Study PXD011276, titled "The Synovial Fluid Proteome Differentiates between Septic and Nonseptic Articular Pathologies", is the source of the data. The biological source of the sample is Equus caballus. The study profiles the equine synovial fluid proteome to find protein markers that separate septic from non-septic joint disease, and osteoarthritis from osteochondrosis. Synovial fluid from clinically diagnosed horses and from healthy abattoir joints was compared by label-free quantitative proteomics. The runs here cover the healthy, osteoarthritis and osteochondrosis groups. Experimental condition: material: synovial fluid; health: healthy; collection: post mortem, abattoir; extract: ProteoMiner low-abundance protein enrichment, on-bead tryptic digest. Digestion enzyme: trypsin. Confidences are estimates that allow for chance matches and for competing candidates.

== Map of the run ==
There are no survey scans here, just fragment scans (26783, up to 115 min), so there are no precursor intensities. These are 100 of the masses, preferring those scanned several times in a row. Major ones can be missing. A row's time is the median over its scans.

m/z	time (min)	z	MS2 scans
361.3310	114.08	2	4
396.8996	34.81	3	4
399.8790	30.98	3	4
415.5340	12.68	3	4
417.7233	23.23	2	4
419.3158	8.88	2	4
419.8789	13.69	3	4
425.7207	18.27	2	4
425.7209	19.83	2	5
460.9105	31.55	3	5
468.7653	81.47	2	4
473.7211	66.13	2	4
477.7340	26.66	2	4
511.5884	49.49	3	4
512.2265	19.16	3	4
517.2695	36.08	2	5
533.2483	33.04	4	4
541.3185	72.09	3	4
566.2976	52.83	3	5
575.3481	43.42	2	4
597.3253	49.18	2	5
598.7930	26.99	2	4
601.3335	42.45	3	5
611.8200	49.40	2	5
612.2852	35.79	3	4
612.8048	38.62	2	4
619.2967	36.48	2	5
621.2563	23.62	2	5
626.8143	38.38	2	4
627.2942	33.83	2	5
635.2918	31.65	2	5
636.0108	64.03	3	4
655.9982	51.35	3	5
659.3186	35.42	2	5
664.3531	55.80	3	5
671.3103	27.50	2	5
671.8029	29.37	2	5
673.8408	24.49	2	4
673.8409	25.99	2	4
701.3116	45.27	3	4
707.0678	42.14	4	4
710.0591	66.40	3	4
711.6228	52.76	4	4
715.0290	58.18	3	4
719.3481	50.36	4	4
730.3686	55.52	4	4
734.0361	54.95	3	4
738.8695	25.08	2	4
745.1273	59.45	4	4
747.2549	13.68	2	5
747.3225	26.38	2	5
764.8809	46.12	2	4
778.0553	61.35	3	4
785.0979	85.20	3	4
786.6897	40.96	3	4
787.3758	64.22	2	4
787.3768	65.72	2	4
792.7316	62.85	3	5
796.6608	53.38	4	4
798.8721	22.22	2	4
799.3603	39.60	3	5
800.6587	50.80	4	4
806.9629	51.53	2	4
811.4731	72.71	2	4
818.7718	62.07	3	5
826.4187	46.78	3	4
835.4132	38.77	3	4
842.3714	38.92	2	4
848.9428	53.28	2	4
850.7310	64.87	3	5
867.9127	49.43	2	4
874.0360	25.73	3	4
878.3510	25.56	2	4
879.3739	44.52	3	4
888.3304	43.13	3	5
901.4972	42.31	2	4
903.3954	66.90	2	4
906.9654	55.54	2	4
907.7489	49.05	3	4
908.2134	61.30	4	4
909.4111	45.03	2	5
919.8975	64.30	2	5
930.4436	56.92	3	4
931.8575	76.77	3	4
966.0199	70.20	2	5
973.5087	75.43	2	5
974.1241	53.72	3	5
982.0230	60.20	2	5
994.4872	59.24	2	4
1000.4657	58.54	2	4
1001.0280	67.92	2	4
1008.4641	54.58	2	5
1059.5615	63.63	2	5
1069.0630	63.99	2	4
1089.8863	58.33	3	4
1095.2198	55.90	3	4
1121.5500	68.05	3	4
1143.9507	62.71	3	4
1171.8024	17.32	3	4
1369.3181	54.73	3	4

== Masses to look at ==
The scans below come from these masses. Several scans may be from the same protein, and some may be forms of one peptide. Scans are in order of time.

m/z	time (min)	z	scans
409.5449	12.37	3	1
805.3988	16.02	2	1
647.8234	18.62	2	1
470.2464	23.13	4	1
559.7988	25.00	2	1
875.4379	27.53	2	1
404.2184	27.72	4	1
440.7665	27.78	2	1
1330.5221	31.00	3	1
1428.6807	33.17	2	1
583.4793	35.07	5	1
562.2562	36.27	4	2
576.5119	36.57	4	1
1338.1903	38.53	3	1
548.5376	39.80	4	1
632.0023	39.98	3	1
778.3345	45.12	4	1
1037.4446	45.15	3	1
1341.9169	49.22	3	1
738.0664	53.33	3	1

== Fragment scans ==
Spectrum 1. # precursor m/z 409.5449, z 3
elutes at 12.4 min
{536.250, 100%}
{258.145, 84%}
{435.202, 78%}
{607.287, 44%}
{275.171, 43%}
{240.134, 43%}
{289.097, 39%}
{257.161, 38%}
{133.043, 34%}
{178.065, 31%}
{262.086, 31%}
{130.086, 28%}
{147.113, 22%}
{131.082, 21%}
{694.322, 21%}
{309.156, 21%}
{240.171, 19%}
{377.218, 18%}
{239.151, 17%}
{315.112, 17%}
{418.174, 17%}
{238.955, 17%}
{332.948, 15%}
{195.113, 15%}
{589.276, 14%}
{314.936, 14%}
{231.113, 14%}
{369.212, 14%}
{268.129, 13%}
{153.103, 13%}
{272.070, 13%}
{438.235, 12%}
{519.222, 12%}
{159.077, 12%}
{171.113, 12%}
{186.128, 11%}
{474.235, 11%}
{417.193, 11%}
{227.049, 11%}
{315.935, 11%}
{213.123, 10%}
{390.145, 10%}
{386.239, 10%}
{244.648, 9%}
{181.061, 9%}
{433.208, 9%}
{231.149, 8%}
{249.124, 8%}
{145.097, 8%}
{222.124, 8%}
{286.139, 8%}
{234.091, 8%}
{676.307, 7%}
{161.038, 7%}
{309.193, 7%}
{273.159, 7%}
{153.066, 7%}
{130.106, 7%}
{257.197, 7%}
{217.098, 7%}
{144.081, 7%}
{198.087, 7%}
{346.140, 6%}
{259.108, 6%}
Candidates:
  KKEFSATC[+57.0215]QK: 0.99
From: Complement component 4 binding protein alpha (C4BPA, A0A3Q2HVB6)
Peak assignments:
y1-NH3	130.086
int(SA-CO)	131.082
imm C(cam)	133.043
y1	147.113
int(SA)	159.077
int(TC[+57.0215]-CO)	234.091
b2-NH3	240.171
y2-H2O	257.161
b2	257.197
y2-NH3	258.145
int(TC[+57.0215])	262.086
y2	275.171
int(C[+57.0215]Q)	289.097
b3-NH3	369.212
b3	386.239
int(TC[+57.0215]Q)	390.145
y3-H2O	417.193
y3-NH3	418.174
y3	435.202
y4-NH3	519.222
y4	536.250
y5-H2O	589.276
y5	607.287
y6-H2O	676.307
y6	694.322

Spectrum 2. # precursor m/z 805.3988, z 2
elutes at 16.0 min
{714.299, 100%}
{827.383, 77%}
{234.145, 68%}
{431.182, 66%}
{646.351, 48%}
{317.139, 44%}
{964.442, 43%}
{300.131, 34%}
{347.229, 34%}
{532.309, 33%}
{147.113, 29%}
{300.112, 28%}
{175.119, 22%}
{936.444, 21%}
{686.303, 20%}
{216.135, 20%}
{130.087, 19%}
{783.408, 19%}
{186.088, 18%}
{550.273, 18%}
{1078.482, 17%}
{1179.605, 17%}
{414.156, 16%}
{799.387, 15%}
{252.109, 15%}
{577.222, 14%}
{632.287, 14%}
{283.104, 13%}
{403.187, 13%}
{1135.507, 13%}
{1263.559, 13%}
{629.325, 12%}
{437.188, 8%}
Candidates:
  C[+57.0215]RNPGELHNGQISK: 0.99
From: Complement component 4 binding protein alpha (C4BPA, A0A3Q2HVB6)
Peak assignments:
y1-NH3	130.087
y1	147.113
int(GQ)	186.088
y2-H2O	216.135
y2	234.145
int(HN)	252.109
b2-NH3	300.112
int(NGQ)	300.131
b2	317.139
y3	347.229
a3	403.187
b3-NH3	414.156
b3	431.182
int(HNGQ)	437.188
y5	532.309
y6-NH3	629.325
b11^2+	632.287
y6	646.351
a6	686.303
b6	714.299
y7	783.408
a7	799.387
b7	827.383
a8	936.444
b8	964.442
b9	1078.482
b10	1135.507
y11	1179.605
b11	1263.559

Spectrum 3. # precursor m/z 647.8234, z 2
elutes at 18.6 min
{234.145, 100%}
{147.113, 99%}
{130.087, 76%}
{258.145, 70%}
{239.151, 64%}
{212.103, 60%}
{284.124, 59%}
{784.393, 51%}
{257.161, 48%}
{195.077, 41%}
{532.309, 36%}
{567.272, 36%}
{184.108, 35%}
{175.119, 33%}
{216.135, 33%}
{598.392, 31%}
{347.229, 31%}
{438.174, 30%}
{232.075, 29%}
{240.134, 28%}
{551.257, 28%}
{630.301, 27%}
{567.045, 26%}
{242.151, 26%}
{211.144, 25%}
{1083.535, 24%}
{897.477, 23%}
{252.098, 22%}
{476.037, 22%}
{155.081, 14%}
Against scan 2, this peptide measures about 315.15 Da lighter. Recurring here: that scan's y1, y2, y3 and y5.
Candidates:
  NPGELHN[+0.9840]GQISK: 0.98
From: Complement component 4 binding protein alpha (C4BPA, A0A3Q2HVB6)
Peak assignments:
y1-NH3	130.087
y1	147.113
int(PG)	155.081
a2	184.108
b2-NH3	195.077
b2	212.103
y2-H2O	216.135
y2	234.145
int(QI)	242.151
b3-NH3	252.098
int(PGE)	284.124
y3	347.229
int(HN[+0.9840]GQ)	438.174
y5	532.309
b6-H2O	630.301
y7	784.393
y8	897.477
y10	1083.535

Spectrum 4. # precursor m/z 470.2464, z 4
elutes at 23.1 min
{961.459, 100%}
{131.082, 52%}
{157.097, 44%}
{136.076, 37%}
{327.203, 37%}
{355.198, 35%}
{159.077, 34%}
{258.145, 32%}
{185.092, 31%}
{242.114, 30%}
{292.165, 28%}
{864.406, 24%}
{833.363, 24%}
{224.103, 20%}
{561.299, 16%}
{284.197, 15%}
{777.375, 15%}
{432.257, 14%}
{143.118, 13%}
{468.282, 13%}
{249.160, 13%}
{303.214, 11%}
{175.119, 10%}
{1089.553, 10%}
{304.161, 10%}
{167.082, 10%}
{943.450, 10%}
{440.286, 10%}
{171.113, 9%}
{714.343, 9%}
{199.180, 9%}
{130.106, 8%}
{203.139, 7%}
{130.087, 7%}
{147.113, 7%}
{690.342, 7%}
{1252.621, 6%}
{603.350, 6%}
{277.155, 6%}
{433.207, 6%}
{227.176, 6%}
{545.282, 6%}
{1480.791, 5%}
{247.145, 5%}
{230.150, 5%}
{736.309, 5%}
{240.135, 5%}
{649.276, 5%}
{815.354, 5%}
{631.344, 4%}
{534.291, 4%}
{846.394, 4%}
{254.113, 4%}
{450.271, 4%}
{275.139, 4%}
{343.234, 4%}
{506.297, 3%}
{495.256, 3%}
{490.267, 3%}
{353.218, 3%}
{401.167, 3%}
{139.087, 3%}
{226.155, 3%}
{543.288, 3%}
Candidates:
  GTPSGILYKPSSEEERK: 0.99
From: CD5 molecule like (CD5L, A0A9L0TP99)
Peak assignments:
y1-NH3	130.087
a2	131.082
imm Y	136.076
int(GI-CO)	143.118
y1	147.113
int(PS-CO)	157.097
b2	159.077
int(PS-H2O)	167.082
int(GI)	171.113
int(PS)	185.092
int(IL-CO)	199.180
int(PSG-H2O)	224.103
int(KP)	226.155
int(IL)	227.176
int(SGI-H2O)	240.135
int(PSG)	242.114
int(LY-CO)	249.160
int(SGI)	258.145
int(LY)	277.155
int(GIL)	284.197
int(YK)	292.165
y2	303.214
int(PSGI)	355.198
int(PSSE)	401.167
y3	432.257
int(PSGIL)	468.282
b6-H2O	495.256
y4-H2O	543.288
y9^2+	545.282
y4	561.299
int(PSGILY)	631.344
y5	690.342
y6	777.375
y7-H2O	846.394
y7	864.406
y8-H2O	943.450
y8	961.459
y9	1089.553
y10	1252.621

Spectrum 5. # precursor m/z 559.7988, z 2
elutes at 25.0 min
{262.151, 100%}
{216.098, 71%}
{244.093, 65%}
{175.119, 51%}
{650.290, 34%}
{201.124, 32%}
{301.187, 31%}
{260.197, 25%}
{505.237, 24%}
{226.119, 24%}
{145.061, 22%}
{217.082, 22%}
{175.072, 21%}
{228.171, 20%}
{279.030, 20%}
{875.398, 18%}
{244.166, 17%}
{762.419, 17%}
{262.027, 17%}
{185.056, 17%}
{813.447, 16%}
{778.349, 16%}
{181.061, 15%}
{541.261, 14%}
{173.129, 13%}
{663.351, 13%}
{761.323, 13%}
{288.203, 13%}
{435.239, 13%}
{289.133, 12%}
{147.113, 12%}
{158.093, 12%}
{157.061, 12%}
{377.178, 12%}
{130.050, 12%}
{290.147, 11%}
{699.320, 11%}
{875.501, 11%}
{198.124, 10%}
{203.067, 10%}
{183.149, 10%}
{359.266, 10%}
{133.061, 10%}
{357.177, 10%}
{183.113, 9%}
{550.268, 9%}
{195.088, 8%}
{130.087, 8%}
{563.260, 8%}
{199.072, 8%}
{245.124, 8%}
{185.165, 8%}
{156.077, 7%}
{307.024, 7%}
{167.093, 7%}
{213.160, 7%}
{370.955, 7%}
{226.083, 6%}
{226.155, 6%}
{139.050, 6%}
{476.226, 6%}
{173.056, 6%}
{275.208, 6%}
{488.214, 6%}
Candidates:
  [+57.0215]-DAIVLDC[+57.0215]KK: 0.80
  D[+57.0215]AIVLDC[+57.0215]KK: 0.05
From: Complement component 4 binding protein alpha (C4BPA, A0A3Q2HVB6)
Peak assignments (top candidate):
y1-NH3	130.087
a1	145.061
y1	147.113
b1	173.056
a2	216.098
b2-H2O	226.083
b2	244.093
y2	275.208
b3	357.177
y3	435.239
y4	550.268
y5	663.351
y6	762.419
y7	875.501

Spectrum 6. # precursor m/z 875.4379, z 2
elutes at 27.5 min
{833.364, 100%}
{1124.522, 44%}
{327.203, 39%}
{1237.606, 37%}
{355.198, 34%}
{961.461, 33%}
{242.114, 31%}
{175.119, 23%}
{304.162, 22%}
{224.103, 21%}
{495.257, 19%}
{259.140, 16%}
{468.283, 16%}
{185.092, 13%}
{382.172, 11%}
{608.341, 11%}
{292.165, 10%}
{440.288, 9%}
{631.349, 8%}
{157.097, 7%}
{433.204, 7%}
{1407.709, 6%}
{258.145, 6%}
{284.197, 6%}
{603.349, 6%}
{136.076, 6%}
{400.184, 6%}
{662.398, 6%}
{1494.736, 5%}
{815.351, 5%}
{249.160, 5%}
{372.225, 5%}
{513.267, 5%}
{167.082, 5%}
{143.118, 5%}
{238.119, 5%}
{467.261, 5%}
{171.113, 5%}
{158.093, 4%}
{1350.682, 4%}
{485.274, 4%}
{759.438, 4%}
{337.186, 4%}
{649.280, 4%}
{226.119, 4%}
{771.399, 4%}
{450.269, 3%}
Relative to scan 4, this peptide measures about 128.10 Da lighter. Shifted by that mass: scan 4's y2 to 175.119 (y1 here), y3 to 304.162 (y2 here), y4 to 433.204 (y3 here), y6 to 649.280 (y5 here), y8 to 833.364 (y7 here).
Candidates:
  GTPSGILYKPSSEEER: 0.99
From: CD5 molecule like (CD5L, A0A9L0TP99)
Peak assignments:
imm Y	136.076
int(GI-CO)	143.118
int(PS-CO)	157.097
y1-NH3	158.093
int(PS-H2O)	167.082
int(GI)	171.113
y1	175.119
int(PS)	185.092
int(PSG-H2O)	224.103
b3-H2O	238.119
int(PSG)	242.114
int(SGI)	258.145
int(GIL)	284.197
int(YK)	292.165
y2	304.162
int(PSGI)	355.198
b5-H2O	382.172
b5	400.184
y3	433.204
int(PSGIL)	468.283
a6	485.274
b6-H2O	495.257
b6	513.267
b7-H2O	608.341
int(PSGILY)	631.349
y5	649.280
b8-H2O	771.399
y7-H2O	815.351
y7	833.364
y8	961.461
y9	1124.522
y10	1237.606
y11	1350.682
y12	1407.709
y13	1494.736

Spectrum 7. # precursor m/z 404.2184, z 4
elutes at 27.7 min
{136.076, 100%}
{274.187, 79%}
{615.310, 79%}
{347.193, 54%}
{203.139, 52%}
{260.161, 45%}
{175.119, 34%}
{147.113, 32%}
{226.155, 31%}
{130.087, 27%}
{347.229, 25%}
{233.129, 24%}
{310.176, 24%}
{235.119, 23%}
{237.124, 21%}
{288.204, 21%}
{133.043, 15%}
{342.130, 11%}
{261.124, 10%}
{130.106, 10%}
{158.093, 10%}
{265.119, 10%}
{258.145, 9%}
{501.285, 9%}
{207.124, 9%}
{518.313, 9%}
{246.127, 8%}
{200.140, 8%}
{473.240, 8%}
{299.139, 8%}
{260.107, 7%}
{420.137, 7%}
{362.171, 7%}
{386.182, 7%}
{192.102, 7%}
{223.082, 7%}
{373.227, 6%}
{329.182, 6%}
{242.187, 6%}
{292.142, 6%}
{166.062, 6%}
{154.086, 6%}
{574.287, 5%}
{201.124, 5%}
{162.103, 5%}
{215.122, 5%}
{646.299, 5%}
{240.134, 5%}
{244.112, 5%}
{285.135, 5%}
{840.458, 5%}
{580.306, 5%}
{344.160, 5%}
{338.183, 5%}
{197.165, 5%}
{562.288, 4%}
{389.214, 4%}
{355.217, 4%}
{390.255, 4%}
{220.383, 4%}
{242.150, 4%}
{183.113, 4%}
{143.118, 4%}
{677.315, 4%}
Candidates:
  KIMQC[+57.0215]LPKPEDVR: 0.99
From: Complement component 4 binding protein alpha (C4BPA, A0A3Q2HVB6)
Peak assignments:
imm C(cam)	133.043
y1-NH3	158.093
y1	175.119
b2	242.187
y2	274.187
int(PED)	342.130
b3-H2O	355.217
b3	373.227
y3	389.214
int(MQC[+57.0215])	420.137
b4	501.285
y5	615.310
y7	840.458

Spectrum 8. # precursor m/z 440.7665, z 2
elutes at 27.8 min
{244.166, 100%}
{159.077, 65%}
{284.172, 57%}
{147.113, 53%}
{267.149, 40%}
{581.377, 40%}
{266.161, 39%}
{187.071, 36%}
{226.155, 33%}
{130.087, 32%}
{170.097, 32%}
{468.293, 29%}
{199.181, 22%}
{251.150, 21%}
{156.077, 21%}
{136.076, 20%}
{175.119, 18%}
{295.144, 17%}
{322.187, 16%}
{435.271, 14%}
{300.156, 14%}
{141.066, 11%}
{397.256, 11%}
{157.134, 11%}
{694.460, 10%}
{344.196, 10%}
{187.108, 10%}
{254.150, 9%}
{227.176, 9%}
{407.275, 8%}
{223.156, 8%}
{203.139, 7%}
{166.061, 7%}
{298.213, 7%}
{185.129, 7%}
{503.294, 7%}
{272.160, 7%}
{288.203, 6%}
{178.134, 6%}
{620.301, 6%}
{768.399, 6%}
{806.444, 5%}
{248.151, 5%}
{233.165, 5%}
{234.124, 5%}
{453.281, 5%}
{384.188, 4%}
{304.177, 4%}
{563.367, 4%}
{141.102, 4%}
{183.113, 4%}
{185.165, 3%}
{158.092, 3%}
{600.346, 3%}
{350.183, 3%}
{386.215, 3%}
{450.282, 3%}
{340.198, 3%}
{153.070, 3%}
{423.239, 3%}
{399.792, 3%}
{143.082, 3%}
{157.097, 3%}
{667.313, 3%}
Candidates:
  DAILAIHK: 0.99
From: F-actin cross-linking protein (ACTN4, A0A3Q2I5S8)
Peak assignments:
y1-NH3	130.087
y1	147.113
int(AI-CO)	157.134
a2	159.077
int(AI)	185.129
b2	187.071
int(IL-CO)	199.181
int(IH-CO)	223.156
int(IL)	227.176
int(IH)	251.150
y2-H2O	266.161
a3	272.160
y2	284.172
int(AIL)	298.213
b3	300.156
int(AIH)	322.187
y3	397.256
int(LAIH)	435.271
y4-H2O	450.282
y4	468.293
y5	581.377
y6	694.460

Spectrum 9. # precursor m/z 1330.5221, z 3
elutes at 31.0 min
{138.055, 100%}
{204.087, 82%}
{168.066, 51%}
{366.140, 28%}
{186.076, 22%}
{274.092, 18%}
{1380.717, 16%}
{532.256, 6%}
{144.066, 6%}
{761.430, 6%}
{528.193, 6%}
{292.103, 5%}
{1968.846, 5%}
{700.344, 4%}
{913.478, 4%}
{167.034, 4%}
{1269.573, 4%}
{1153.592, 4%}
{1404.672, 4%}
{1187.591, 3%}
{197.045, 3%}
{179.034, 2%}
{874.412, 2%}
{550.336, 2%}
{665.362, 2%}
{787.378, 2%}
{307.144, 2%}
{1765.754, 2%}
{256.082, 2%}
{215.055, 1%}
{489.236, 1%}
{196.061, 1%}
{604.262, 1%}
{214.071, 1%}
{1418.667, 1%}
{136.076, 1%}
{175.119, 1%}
Candidates:
  LSC[+57.0215]NSSGWSSPAPQC[+57.0215]K plus an N-glycan near 2223 Da; its composition is open, taking the precursor as the M+1 isotope peak: 0.90
From: Complement component 4 binding protein alpha (C4BPA, A0A3Q2HVB6)
Peak assignments:
HexNAc fragment	138.055
HexNAc fragment	144.066
HexNAc-2H2O	168.066
HexNAc-H2O	186.076
HexNAc	204.087
y2	307.144
HexHexNAc	366.140
Hex2HexNAc	528.193
y4	532.256
y6	700.344
y7	787.378
y8	874.412
Y0	1765.754
Y1	1968.846

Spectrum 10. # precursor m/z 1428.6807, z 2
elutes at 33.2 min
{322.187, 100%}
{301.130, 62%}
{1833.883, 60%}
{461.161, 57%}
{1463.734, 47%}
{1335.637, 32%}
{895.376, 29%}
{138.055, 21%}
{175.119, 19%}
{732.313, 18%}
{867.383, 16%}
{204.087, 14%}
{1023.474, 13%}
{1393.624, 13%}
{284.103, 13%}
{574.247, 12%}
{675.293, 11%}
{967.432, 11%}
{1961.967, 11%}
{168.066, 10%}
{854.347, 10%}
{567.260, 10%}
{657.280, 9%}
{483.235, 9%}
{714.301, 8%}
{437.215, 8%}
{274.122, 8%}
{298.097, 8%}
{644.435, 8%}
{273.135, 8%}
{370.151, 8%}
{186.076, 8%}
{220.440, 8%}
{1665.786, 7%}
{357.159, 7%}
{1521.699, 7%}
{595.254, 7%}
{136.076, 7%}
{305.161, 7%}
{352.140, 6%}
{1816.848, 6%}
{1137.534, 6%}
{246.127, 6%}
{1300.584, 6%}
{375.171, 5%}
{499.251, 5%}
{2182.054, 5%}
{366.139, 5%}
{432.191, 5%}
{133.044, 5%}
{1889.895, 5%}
Candidates:
  YHC[+57.0215]LTGYKPASDKPTAVIC[+57.0215]QEDFR: 0.99
From: Complement component 4 binding protein alpha (C4BPA, A0A3Q2HVB6)
Peak assignments:
imm C(cam)	133.044
imm Y	136.076
y1	175.119
int(C[+57.0215]L-CO)	246.127
a2	273.135
int(C[+57.0215]L)	274.122
int(HC[+57.0215])	298.097
b2	301.130
y2-NH3	305.161
y2	322.187
int(C[+57.0215]LT-H2O)	357.159
int(C[+57.0215]LT)	375.171
int(C[+57.0215]LTG)	432.191
y3	437.215
b3	461.161
int(PASDK)	499.251
b4	574.247
b5-H2O	657.280
b5	675.293
b6-H2O	714.301
b6	732.313
y6	854.347
a7	867.383
b7	895.376
y7	967.432
b8	1023.474
y9	1137.534
y11	1335.637
b12	1393.624
y12	1463.734
y14	1665.786
y16-NH3	1816.848
y16	1833.883
y17	1961.967
y19	2182.054

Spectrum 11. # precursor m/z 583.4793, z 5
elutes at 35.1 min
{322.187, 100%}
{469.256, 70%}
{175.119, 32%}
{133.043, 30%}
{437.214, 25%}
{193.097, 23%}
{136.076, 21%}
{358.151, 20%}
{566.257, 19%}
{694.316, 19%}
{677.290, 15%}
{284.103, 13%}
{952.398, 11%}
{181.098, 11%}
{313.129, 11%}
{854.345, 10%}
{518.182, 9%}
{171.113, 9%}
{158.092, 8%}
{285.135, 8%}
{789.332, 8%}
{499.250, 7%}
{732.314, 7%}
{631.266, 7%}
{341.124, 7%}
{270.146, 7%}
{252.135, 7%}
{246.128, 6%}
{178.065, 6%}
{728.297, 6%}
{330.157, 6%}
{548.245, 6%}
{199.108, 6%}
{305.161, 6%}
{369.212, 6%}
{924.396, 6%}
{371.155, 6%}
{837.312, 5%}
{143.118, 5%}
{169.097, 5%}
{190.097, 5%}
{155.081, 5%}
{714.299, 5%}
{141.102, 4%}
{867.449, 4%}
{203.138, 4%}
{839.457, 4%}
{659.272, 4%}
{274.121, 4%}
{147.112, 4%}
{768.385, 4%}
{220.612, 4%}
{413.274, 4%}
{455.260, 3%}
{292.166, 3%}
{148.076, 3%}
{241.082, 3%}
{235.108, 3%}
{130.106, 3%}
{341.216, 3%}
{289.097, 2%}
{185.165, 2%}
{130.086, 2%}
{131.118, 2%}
Relative to scan 10, the neutral mass is about 57.01 Da heavier. Shared peaks include that scan's y1, y2, y3 and y6. Shifted by that mass: that scan's b2 to 358.151, b3 to 518.182, b4 to 631.266, b5 to 732.314, b6 to 789.332.
Candidates:
  [+57.0215]-YHC[+57.0215]LTGYKPASDKPTAVIC[+57.0215]QEDFR: 0.70
  YH[+57.0215]C[+57.0215]LTGYKPASDKPTAVIC[+57.0215]QEDFR: 0.05
From: Complement component 4 binding protein alpha (C4BPA, A0A3Q2HVB6), if the peptide is right
Peak assignments (top candidate):
imm C(cam)	133.043
imm Y	136.076
int(PA-CO)	141.102
int(AV-CO)	143.118
y1-NH3	158.092
int(PA)	169.097
int(AV)	171.113
y1	175.119
int(PT-H2O)	181.098
a1	193.097
int(PT)	199.108
int(C[+57.0215]L-CO)	246.128
int(PTA-H2O)	252.135
int(PTA)	270.146
int(C[+57.0215]L)	274.121
int(C[+57.0215]Q)	289.097
int(YK)	292.166
y2-NH3	305.161
y2	322.187
a2	330.157
b2	358.151
int(PTAV)	369.212
int(PASD)	371.155
y3	437.214
int(PASDK)	499.250
b3	518.182
y4-H2O	548.245
y4	566.257
b4	631.266
y5-NH3	677.290
y5	694.316
b5-H2O	714.299
b5	732.314
b6	789.332
y6-NH3	837.312
y6	854.345
b7	952.398

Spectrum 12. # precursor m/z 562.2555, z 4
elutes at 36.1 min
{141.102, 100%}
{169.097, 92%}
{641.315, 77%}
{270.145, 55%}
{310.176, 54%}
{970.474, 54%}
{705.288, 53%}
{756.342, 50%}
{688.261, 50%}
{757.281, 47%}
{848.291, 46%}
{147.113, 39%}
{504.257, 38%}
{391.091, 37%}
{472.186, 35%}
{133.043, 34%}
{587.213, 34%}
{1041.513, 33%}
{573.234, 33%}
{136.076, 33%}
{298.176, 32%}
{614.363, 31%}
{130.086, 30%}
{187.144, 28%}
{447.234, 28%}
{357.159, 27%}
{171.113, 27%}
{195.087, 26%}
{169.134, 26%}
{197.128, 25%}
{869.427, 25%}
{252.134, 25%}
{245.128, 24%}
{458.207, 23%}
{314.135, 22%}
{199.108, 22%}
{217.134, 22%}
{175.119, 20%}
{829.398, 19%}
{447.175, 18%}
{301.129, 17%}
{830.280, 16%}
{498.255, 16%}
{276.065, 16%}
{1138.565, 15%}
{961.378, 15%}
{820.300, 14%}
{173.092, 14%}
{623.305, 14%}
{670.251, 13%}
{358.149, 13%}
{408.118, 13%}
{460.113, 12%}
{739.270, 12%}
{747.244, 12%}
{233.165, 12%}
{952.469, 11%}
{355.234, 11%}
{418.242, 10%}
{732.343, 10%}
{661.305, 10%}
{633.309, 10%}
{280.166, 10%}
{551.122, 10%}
Candidates:
  TPVC[+57.0215]DDC[+57.0215]IFPATIDHGHYK: 0.95
From: Complement component 4 binding protein alpha (C4BPA, A0A3Q2HVB6)
Peak assignments:
y1-NH3	130.086
imm C(cam)	133.043
imm Y	136.076
int(PA-CO)	141.102
y1	147.113
int(PA)	169.097
int(PV-CO)	169.134
a2	171.113
int(AT)	173.092
int(HG)	195.087
int(PV)	197.128
b2	199.108
int(FP-CO)	217.134
int(FP)	245.128
int(PAT-H2O)	252.134
int(PAT)	270.145
int(C[+57.0215]D)	276.065
b3-H2O	280.166
b3	298.176
int(HY)	301.129
y2	310.176
int(PVC[+57.0215])	357.159
int(GHY)	358.149
int(C[+57.0215]DD)	391.091
int(DHGH)	447.175
y3	447.234
b4	458.207
int(PVC[+57.0215]D)	472.186
int(PATID)	498.255
y4	504.257
int(C[+57.0215]DDC[+57.0215])	551.122
b5	573.234
int(PVC[+57.0215]DD)	587.213
y5	641.315
b6-H2O	670.251
b6	688.261
int(PVC[+57.0215]DDC[+57.0215])	747.244
y6	756.342
a7	820.300
b7-H2O	830.280
b7	848.291
y7	869.427
y8-H2O	952.469
b8	961.378
y8	970.474
y9	1041.513
y10	1138.565

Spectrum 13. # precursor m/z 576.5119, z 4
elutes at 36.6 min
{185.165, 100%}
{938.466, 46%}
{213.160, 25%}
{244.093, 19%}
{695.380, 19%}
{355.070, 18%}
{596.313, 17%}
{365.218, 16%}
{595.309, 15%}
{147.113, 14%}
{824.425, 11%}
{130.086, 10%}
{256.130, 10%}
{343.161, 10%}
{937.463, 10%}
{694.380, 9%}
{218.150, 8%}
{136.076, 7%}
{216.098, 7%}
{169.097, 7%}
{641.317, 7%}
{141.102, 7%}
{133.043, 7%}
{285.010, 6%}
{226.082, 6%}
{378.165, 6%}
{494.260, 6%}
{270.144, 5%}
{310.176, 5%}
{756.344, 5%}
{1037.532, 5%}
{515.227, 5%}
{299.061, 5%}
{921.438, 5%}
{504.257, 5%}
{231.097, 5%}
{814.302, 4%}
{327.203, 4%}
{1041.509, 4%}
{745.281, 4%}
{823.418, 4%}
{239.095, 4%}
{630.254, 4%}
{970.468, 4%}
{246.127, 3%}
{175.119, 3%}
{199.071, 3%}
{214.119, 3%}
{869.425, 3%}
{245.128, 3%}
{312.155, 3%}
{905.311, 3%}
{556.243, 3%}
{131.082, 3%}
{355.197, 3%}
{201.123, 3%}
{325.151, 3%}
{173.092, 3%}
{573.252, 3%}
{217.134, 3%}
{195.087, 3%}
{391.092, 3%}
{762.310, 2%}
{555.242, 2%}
Compared with scan 12, the neutral mass is about 57.03 Da heavier. The peaks in common include that scan's y1, y2, y4, y5, y6, y7, y8 and y9. Moved by the same mass: scan 12's b2 to 256.130, b3 to 355.197, b4 to 515.227, b5 to 630.254, b6 to 745.281.
Candidates:
  [+57.0215]-TPVC[+57.0215]DDC[+57.0215]IFPATIDHGHYK: 0.70
From: Complement component 4 binding protein alpha (C4BPA, A0A3Q2HVB6), if the peptide is right
Peak assignments:
y1-NH3	130.086
a1	131.082
imm C(cam)	133.043
imm Y	136.076
y1	147.113
b2	256.130
y2	310.176
a3	327.203
b3	355.197
y4	504.257
b4	515.227
b5	630.254
y5	641.317
b6	745.281
y6	756.344
y7	869.425
b7	905.311
y8	970.468
y9	1041.509

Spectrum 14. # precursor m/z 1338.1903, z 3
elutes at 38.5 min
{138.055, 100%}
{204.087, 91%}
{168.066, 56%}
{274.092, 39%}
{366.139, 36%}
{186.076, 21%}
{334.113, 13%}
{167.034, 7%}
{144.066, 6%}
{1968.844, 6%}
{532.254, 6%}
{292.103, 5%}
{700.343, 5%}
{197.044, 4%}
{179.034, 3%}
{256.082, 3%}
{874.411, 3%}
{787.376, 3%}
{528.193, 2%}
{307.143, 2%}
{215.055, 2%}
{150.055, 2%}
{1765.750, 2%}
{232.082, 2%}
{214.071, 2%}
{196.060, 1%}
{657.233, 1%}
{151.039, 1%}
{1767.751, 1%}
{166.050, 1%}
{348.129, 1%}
Candidates:
  LSC[+57.0215]N[+2245.7990]SSGWSSPAPQC[+57.0215]K selected as M+1: 0.90
From: Complement component 4 binding protein alpha (C4BPA, A0A3Q2HVB6)
Peak assignments:
HexNAc fragment	138.055
HexNAc fragment	144.066
HexNAc-2H2O	168.066
HexNAc-H2O	186.076
HexNAc	204.087
NeuAc-H2O	274.092
NeuAc	292.103
y2	307.143
HexHexNAc	366.139
Hex2HexNAc	528.193
y4	532.254
HexHexNAcNeuAc	657.233
y6	700.343
y7	787.376
y8	874.411
Y0	1765.750
Y1	1968.844

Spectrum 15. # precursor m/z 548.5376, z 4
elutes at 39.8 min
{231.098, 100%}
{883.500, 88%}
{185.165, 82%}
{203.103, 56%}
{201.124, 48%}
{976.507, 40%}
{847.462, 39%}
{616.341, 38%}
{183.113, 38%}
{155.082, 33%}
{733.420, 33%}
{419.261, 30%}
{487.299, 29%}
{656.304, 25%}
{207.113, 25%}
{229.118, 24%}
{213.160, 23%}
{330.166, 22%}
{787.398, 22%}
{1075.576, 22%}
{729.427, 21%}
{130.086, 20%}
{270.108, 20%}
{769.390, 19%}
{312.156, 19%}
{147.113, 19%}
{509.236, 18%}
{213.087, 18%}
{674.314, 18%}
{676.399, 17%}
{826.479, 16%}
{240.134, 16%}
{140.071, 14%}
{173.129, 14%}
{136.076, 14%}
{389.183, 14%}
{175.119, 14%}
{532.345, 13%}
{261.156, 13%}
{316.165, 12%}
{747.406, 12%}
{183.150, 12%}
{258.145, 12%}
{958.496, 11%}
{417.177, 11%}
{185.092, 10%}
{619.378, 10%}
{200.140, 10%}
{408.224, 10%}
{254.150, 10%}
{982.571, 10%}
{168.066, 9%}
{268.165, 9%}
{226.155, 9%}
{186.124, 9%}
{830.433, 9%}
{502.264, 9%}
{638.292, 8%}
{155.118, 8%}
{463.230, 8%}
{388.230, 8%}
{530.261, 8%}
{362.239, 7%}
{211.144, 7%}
Candidates:
  EKGPDFLVTEVENGGSLGSKK: 0.99
From: Pyruvate kinase (PKM, A0A3Q2I196)
Peak assignments:
y1-NH3	130.086
y1	147.113
b2-H2O	240.134
b2	258.145
int(GPD)	270.108
int(VTE-H2O)	312.156
int(VTE)	330.166
y3	362.239
int(GPDF)	417.177
y4	419.261
b5-H2O	509.236
y5	532.345
y6	619.378
b6-H2O	656.304
b6	674.314
y7	676.399
y8	733.420
b7-H2O	769.390
b7	787.398
y9-NH3	830.433
y9	847.462
y10-H2O	958.496
y10	976.507
y11	1075.576
Likely also present: IVGPLEVNVR, 2+, precursor 548.33. Ions: y1 175.119, b2 213.160, y3 388.230, y4 487.299, y5 616.341, y6 729.427, y7 826.479, y8 883.500, y9 982.571

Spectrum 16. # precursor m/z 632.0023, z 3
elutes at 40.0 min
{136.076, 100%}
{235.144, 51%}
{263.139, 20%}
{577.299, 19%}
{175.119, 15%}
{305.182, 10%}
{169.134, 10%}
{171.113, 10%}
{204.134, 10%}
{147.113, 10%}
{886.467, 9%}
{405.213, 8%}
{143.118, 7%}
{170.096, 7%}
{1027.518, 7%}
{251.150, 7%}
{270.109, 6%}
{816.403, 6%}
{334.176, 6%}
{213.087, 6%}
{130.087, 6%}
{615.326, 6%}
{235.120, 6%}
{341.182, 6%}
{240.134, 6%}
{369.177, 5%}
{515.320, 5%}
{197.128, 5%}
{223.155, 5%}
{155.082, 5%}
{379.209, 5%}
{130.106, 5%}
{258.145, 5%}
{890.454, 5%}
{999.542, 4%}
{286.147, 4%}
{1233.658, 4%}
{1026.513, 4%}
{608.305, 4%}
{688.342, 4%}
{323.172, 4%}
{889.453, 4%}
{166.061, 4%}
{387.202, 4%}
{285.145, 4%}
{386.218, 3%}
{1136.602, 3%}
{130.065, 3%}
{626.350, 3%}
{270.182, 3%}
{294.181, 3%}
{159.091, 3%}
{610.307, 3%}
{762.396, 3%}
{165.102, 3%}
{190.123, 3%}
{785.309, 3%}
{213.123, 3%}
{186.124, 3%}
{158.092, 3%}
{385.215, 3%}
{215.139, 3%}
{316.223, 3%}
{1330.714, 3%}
Candidates:
  YVAVMPPHIAGDQPLTGK: 0.99
From: Biliverdin reductase B (BLVRB, F7D2D9)
Peak assignments:
y1-NH3	130.087
imm Y	136.076
int(VA-CO)	143.118
y1	147.113
int(VA)	171.113
y2-H2O	186.124
int(LT-H2O)	197.128
y2	204.134
int(LT)	215.139
int(HI-CO)	223.155
int(PH)	235.120
a2	235.144
int(HI)	251.150
b2	263.139
int(VAV)	270.182
y3	305.182
b3	334.176
int(HIAG)	379.209
y5	515.320
y6-NH3	626.350
y9	886.467
y10	999.542
b11	1136.602
y12	1233.658
y13	1330.714

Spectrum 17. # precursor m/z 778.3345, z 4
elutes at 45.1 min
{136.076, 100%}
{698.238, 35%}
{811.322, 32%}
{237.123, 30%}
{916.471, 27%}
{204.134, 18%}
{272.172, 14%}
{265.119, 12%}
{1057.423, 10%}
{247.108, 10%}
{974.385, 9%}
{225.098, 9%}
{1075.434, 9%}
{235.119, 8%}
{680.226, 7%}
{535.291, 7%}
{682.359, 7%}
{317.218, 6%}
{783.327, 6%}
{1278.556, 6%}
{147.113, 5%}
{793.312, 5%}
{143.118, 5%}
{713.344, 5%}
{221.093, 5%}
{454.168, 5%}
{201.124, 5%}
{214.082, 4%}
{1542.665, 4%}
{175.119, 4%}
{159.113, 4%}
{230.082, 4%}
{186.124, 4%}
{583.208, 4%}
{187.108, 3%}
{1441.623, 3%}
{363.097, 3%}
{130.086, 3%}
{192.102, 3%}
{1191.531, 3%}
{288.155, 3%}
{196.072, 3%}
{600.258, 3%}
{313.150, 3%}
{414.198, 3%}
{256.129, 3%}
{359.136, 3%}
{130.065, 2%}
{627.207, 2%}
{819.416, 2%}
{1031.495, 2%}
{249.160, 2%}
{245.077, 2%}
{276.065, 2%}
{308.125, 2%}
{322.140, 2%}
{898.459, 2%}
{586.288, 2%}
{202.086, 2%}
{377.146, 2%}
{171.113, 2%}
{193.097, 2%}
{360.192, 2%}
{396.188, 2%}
Candidates:
  HSGGDEDIYTYGSSVTYSC[+57.0215]DPHFSMIGK: 0.99
From: Complement component 4 binding protein alpha (C4BPA, A0A3Q2HVB6)
Peak assignments:
y1-NH3	130.086
imm Y	136.076
int(IG-CO)	143.118
y1	147.113
y3^2+	159.113
int(IG)	171.113
y2-H2O	186.124
y2-NH3	187.108
int(YG-CO)	193.097
int(VT)	201.124
y2	204.134
int(YG)	221.093
b2	225.098
int(PH)	235.119
int(YT-CO)	237.123
int(DE)	245.077
int(YT-H2O)	247.108
int(YT)	265.119
int(C[+57.0215]D)	276.065
int(SVT)	288.155
int(YGS)	308.125
y3	317.218
int(TYG)	322.140
int(SC[+57.0215]D)	363.097
b5	454.168
y5	535.291
b6	583.208
int(PHFSM)	600.258
b7-H2O	680.226
y6	682.359
b7	698.238
int(PHFSMI)	713.344
a8	783.327
b8-H2O	793.312
b8	811.322
y7	819.416
y8-H2O	898.459
y8	916.471
b9	974.385
y9	1031.495
b10-H2O	1057.423
b10	1075.434
y10	1191.531
y11	1278.556
y12	1441.623
y13	1542.665

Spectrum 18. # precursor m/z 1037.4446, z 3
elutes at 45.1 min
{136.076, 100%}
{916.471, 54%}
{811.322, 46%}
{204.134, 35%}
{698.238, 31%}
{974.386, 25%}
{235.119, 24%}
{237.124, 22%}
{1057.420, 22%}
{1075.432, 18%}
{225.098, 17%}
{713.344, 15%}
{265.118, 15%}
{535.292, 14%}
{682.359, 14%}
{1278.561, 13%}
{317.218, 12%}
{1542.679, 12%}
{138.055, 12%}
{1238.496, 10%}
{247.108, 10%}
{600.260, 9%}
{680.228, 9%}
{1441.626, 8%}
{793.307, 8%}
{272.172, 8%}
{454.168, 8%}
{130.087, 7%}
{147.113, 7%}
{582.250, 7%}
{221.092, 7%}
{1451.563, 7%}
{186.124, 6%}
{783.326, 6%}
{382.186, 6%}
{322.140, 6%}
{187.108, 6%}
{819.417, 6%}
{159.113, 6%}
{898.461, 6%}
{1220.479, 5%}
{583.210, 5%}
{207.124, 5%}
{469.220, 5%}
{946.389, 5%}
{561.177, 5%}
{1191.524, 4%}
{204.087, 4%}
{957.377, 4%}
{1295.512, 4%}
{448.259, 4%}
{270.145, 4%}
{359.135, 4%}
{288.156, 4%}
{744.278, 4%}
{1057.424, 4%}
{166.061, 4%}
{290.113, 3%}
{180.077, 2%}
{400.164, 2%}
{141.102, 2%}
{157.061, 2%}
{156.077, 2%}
The same neutral mass as scan 17, in a different charge state and at about the same time. Recurring here: that scan's y5, y6, y7, y8, y10, y11, y12 and y13.
Candidates:
  HSGGDEDIYTYGSSVTYSC[+57.0215]DPHFSMIGK: 0.99
From: Complement component 4 binding protein alpha (C4BPA, A0A3Q2HVB6)
Peak assignments:
y1-NH3	130.087
imm Y	136.076
y1	147.113
y3^2+	159.113
y2-H2O	186.124
y2-NH3	187.108
y2	204.134
int(PH-CO)	207.124
int(YG)	221.092
b2	225.098
int(PH)	235.119
int(YT-CO)	237.124
int(YT-H2O)	247.108
int(YT)	265.118
int(SVT-H2O)	270.145
int(SVT)	288.156
y3	317.218
int(TYG)	322.140
int(PHF)	382.186
y4	448.259
b5	454.168
int(PHFS)	469.220
y5	535.292
b6	583.210
int(PHFSM)	600.260
b7-H2O	680.228
y6	682.359
b7	698.238
int(PHFSMI)	713.344
a8	783.326
b8-H2O	793.307
b8	811.322
y7	819.417
y8-H2O	898.461
y8	916.471
a9	946.389
b9	974.386
b10-H2O	1057.424
b10	1075.432
y10	1191.524
b11-H2O	1220.479
b11	1238.496
y11	1278.561
b12	1295.512
y12	1441.626
b14-H2O	1451.563
y13	1542.679

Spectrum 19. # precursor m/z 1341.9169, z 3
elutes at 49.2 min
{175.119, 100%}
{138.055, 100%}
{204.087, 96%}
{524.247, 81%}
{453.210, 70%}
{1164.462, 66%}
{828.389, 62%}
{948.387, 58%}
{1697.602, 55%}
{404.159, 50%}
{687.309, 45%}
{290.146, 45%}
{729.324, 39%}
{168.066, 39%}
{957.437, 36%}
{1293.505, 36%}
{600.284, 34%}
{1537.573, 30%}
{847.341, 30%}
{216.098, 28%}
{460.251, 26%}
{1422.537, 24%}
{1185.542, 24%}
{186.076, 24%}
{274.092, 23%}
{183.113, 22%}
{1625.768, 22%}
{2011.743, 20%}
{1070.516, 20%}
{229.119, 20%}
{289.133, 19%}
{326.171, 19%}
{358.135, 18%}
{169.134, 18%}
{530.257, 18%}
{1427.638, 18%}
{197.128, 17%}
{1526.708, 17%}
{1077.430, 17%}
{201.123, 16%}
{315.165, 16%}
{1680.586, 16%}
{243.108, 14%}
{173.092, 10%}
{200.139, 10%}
Candidates:
  KC[+57.0215]DPVEVELDNQVVTASQSNIC[+57.0215]DEESETC[+57.0215]YAYDR: 0.99
From: Joining chain of multimeric IgA and IgM (A0A9L0RV55)
Peak assignments:
int(PV-CO)	169.134
int(TA)	173.092
y1	175.119
int(VT-H2O)	183.113
int(PV)	197.128
int(VT)	201.123
int(SQ)	216.098
int(VE)	229.119
int(NQ)	243.108
b2	289.133
y2	290.146
int(SNI)	315.165
int(PVE)	326.171
int(DNQ)	358.135
b3	404.159
y3	453.210
y4	524.247
b5	600.284
y5	687.309
b6	729.324
b7	828.389
y6	847.341
y7	948.387
b8	957.437
b9	1070.516
y8	1077.430
y9	1164.462
b10	1185.542
y10	1293.505
y11	1422.537
b12	1427.638
b13	1526.708
y12	1537.573
b14	1625.768
y13-NH3	1680.586
y13	1697.602
y16	2011.743

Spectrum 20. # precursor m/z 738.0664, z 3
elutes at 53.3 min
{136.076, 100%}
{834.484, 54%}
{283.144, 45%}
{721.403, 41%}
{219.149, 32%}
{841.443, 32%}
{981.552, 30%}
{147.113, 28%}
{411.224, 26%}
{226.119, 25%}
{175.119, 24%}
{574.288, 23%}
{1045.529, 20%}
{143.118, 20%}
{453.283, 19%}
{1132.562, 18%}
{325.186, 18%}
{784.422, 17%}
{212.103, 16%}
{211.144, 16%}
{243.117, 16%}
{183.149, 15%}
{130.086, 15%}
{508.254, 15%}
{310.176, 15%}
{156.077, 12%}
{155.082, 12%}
Candidates:
  KPQVPNGIFVSGFGPLYTYK: 0.99
From: Complement component 4 binding protein alpha (C4BPA, A0A3Q2HVB6)
Peak assignments:
y1-NH3	130.086
imm Y	136.076
y1	147.113
int(GP)	155.082
int(PL-CO)	183.149
int(PL)	211.144
int(PN)	212.103
int(PQ)	226.119
y2	310.176
int(PQV)	325.186
y3	411.224
b4	453.283
y4	574.288
b7	721.403
y6	784.422
b8	834.484
y7	841.443
b9	981.552
y9	1045.529
y10	1132.562

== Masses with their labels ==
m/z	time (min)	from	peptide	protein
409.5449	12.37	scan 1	KKEFSATC[+57.0215]QK	C4BPA
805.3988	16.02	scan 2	C[+57.0215]RNPGELHNGQISK	C4BPA
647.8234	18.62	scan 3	NPGELHN[+0.9840]GQISK	C4BPA
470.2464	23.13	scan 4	GTPSGILYKPSSEEERK	CD5L
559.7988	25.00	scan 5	[+57.0215]-DAIVLDC[+57.0215]KK (site uncertain)	C4BPA
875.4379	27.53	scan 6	GTPSGILYKPSSEEER	CD5L
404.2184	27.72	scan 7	KIMQC[+57.0215]LPKPEDVR	C4BPA
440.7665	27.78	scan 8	DAILAIHK	ACTN4
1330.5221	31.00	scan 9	LSC[+57.0215]NSSGWSSPAPQC[+57.0215]K plus an N-glycan near 2223 Da; its composition is open, taking the precursor as the M+1 isotope peak	C4BPA
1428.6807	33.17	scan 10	YHC[+57.0215]LTGYKPASDKPTAVIC[+57.0215]QEDFR	C4BPA
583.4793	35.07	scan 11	[+57.0215]-YHC[+57.0215]LTGYKPASDKPTAVIC[+57.0215]QEDFR (uncertain)	C4BPA, if the peptide is right
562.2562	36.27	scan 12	TPVC[+57.0215]DDC[+57.0215]IFPATIDHGHYK	C4BPA
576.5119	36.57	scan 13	[+57.0215]-TPVC[+57.0215]DDC[+57.0215]IFPATIDHGHYK (uncertain)	C4BPA, if the peptide is right
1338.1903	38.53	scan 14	LSC[+57.0215]N[+2245.7990]SSGWSSPAPQC[+57.0215]K selected as M+1	C4BPA
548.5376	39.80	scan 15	EKGPDFLVTEVENGGSLGSKK	PKM
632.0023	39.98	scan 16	YVAVMPPHIAGDQPLTGK	BLVRB
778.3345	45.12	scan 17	HSGGDEDIYTYGSSVTYSC[+57.0215]DPHFSMIGK	C4BPA
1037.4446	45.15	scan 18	HSGGDEDIYTYGSSVTYSC[+57.0215]DPHFSMIGK	C4BPA
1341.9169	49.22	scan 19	KC[+57.0215]DPVEVELDNQVVTASQSNIC[+57.0215]DEESETC[+57.0215]YAYDR	Joining chain of multimeric IgA and IgM (A0A9L0RV55)
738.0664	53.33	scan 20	KPQVPNGIFVSGFGPLYTYK	C4BPA

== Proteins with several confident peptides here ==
- Scans 1, 2, 3, 5, 7, 9, 10, 12, 14, 17, 18 and 20: 10 peptides of Complement component 4 binding protein alpha (C4BPA, A0A3Q2HVB6). These scans cover residues 231-244, 303-330, 359-387, 450-473, 522-531, 539-557, 583-598 and 671-683 of its 714 residues. Scans 11 and 13 may belong here too.
- Scans 4 and 6: 2 peptides of CD5 molecule like (CD5L, A0A9L0TP99). These scans cover residues 114-130 of its 389 residues.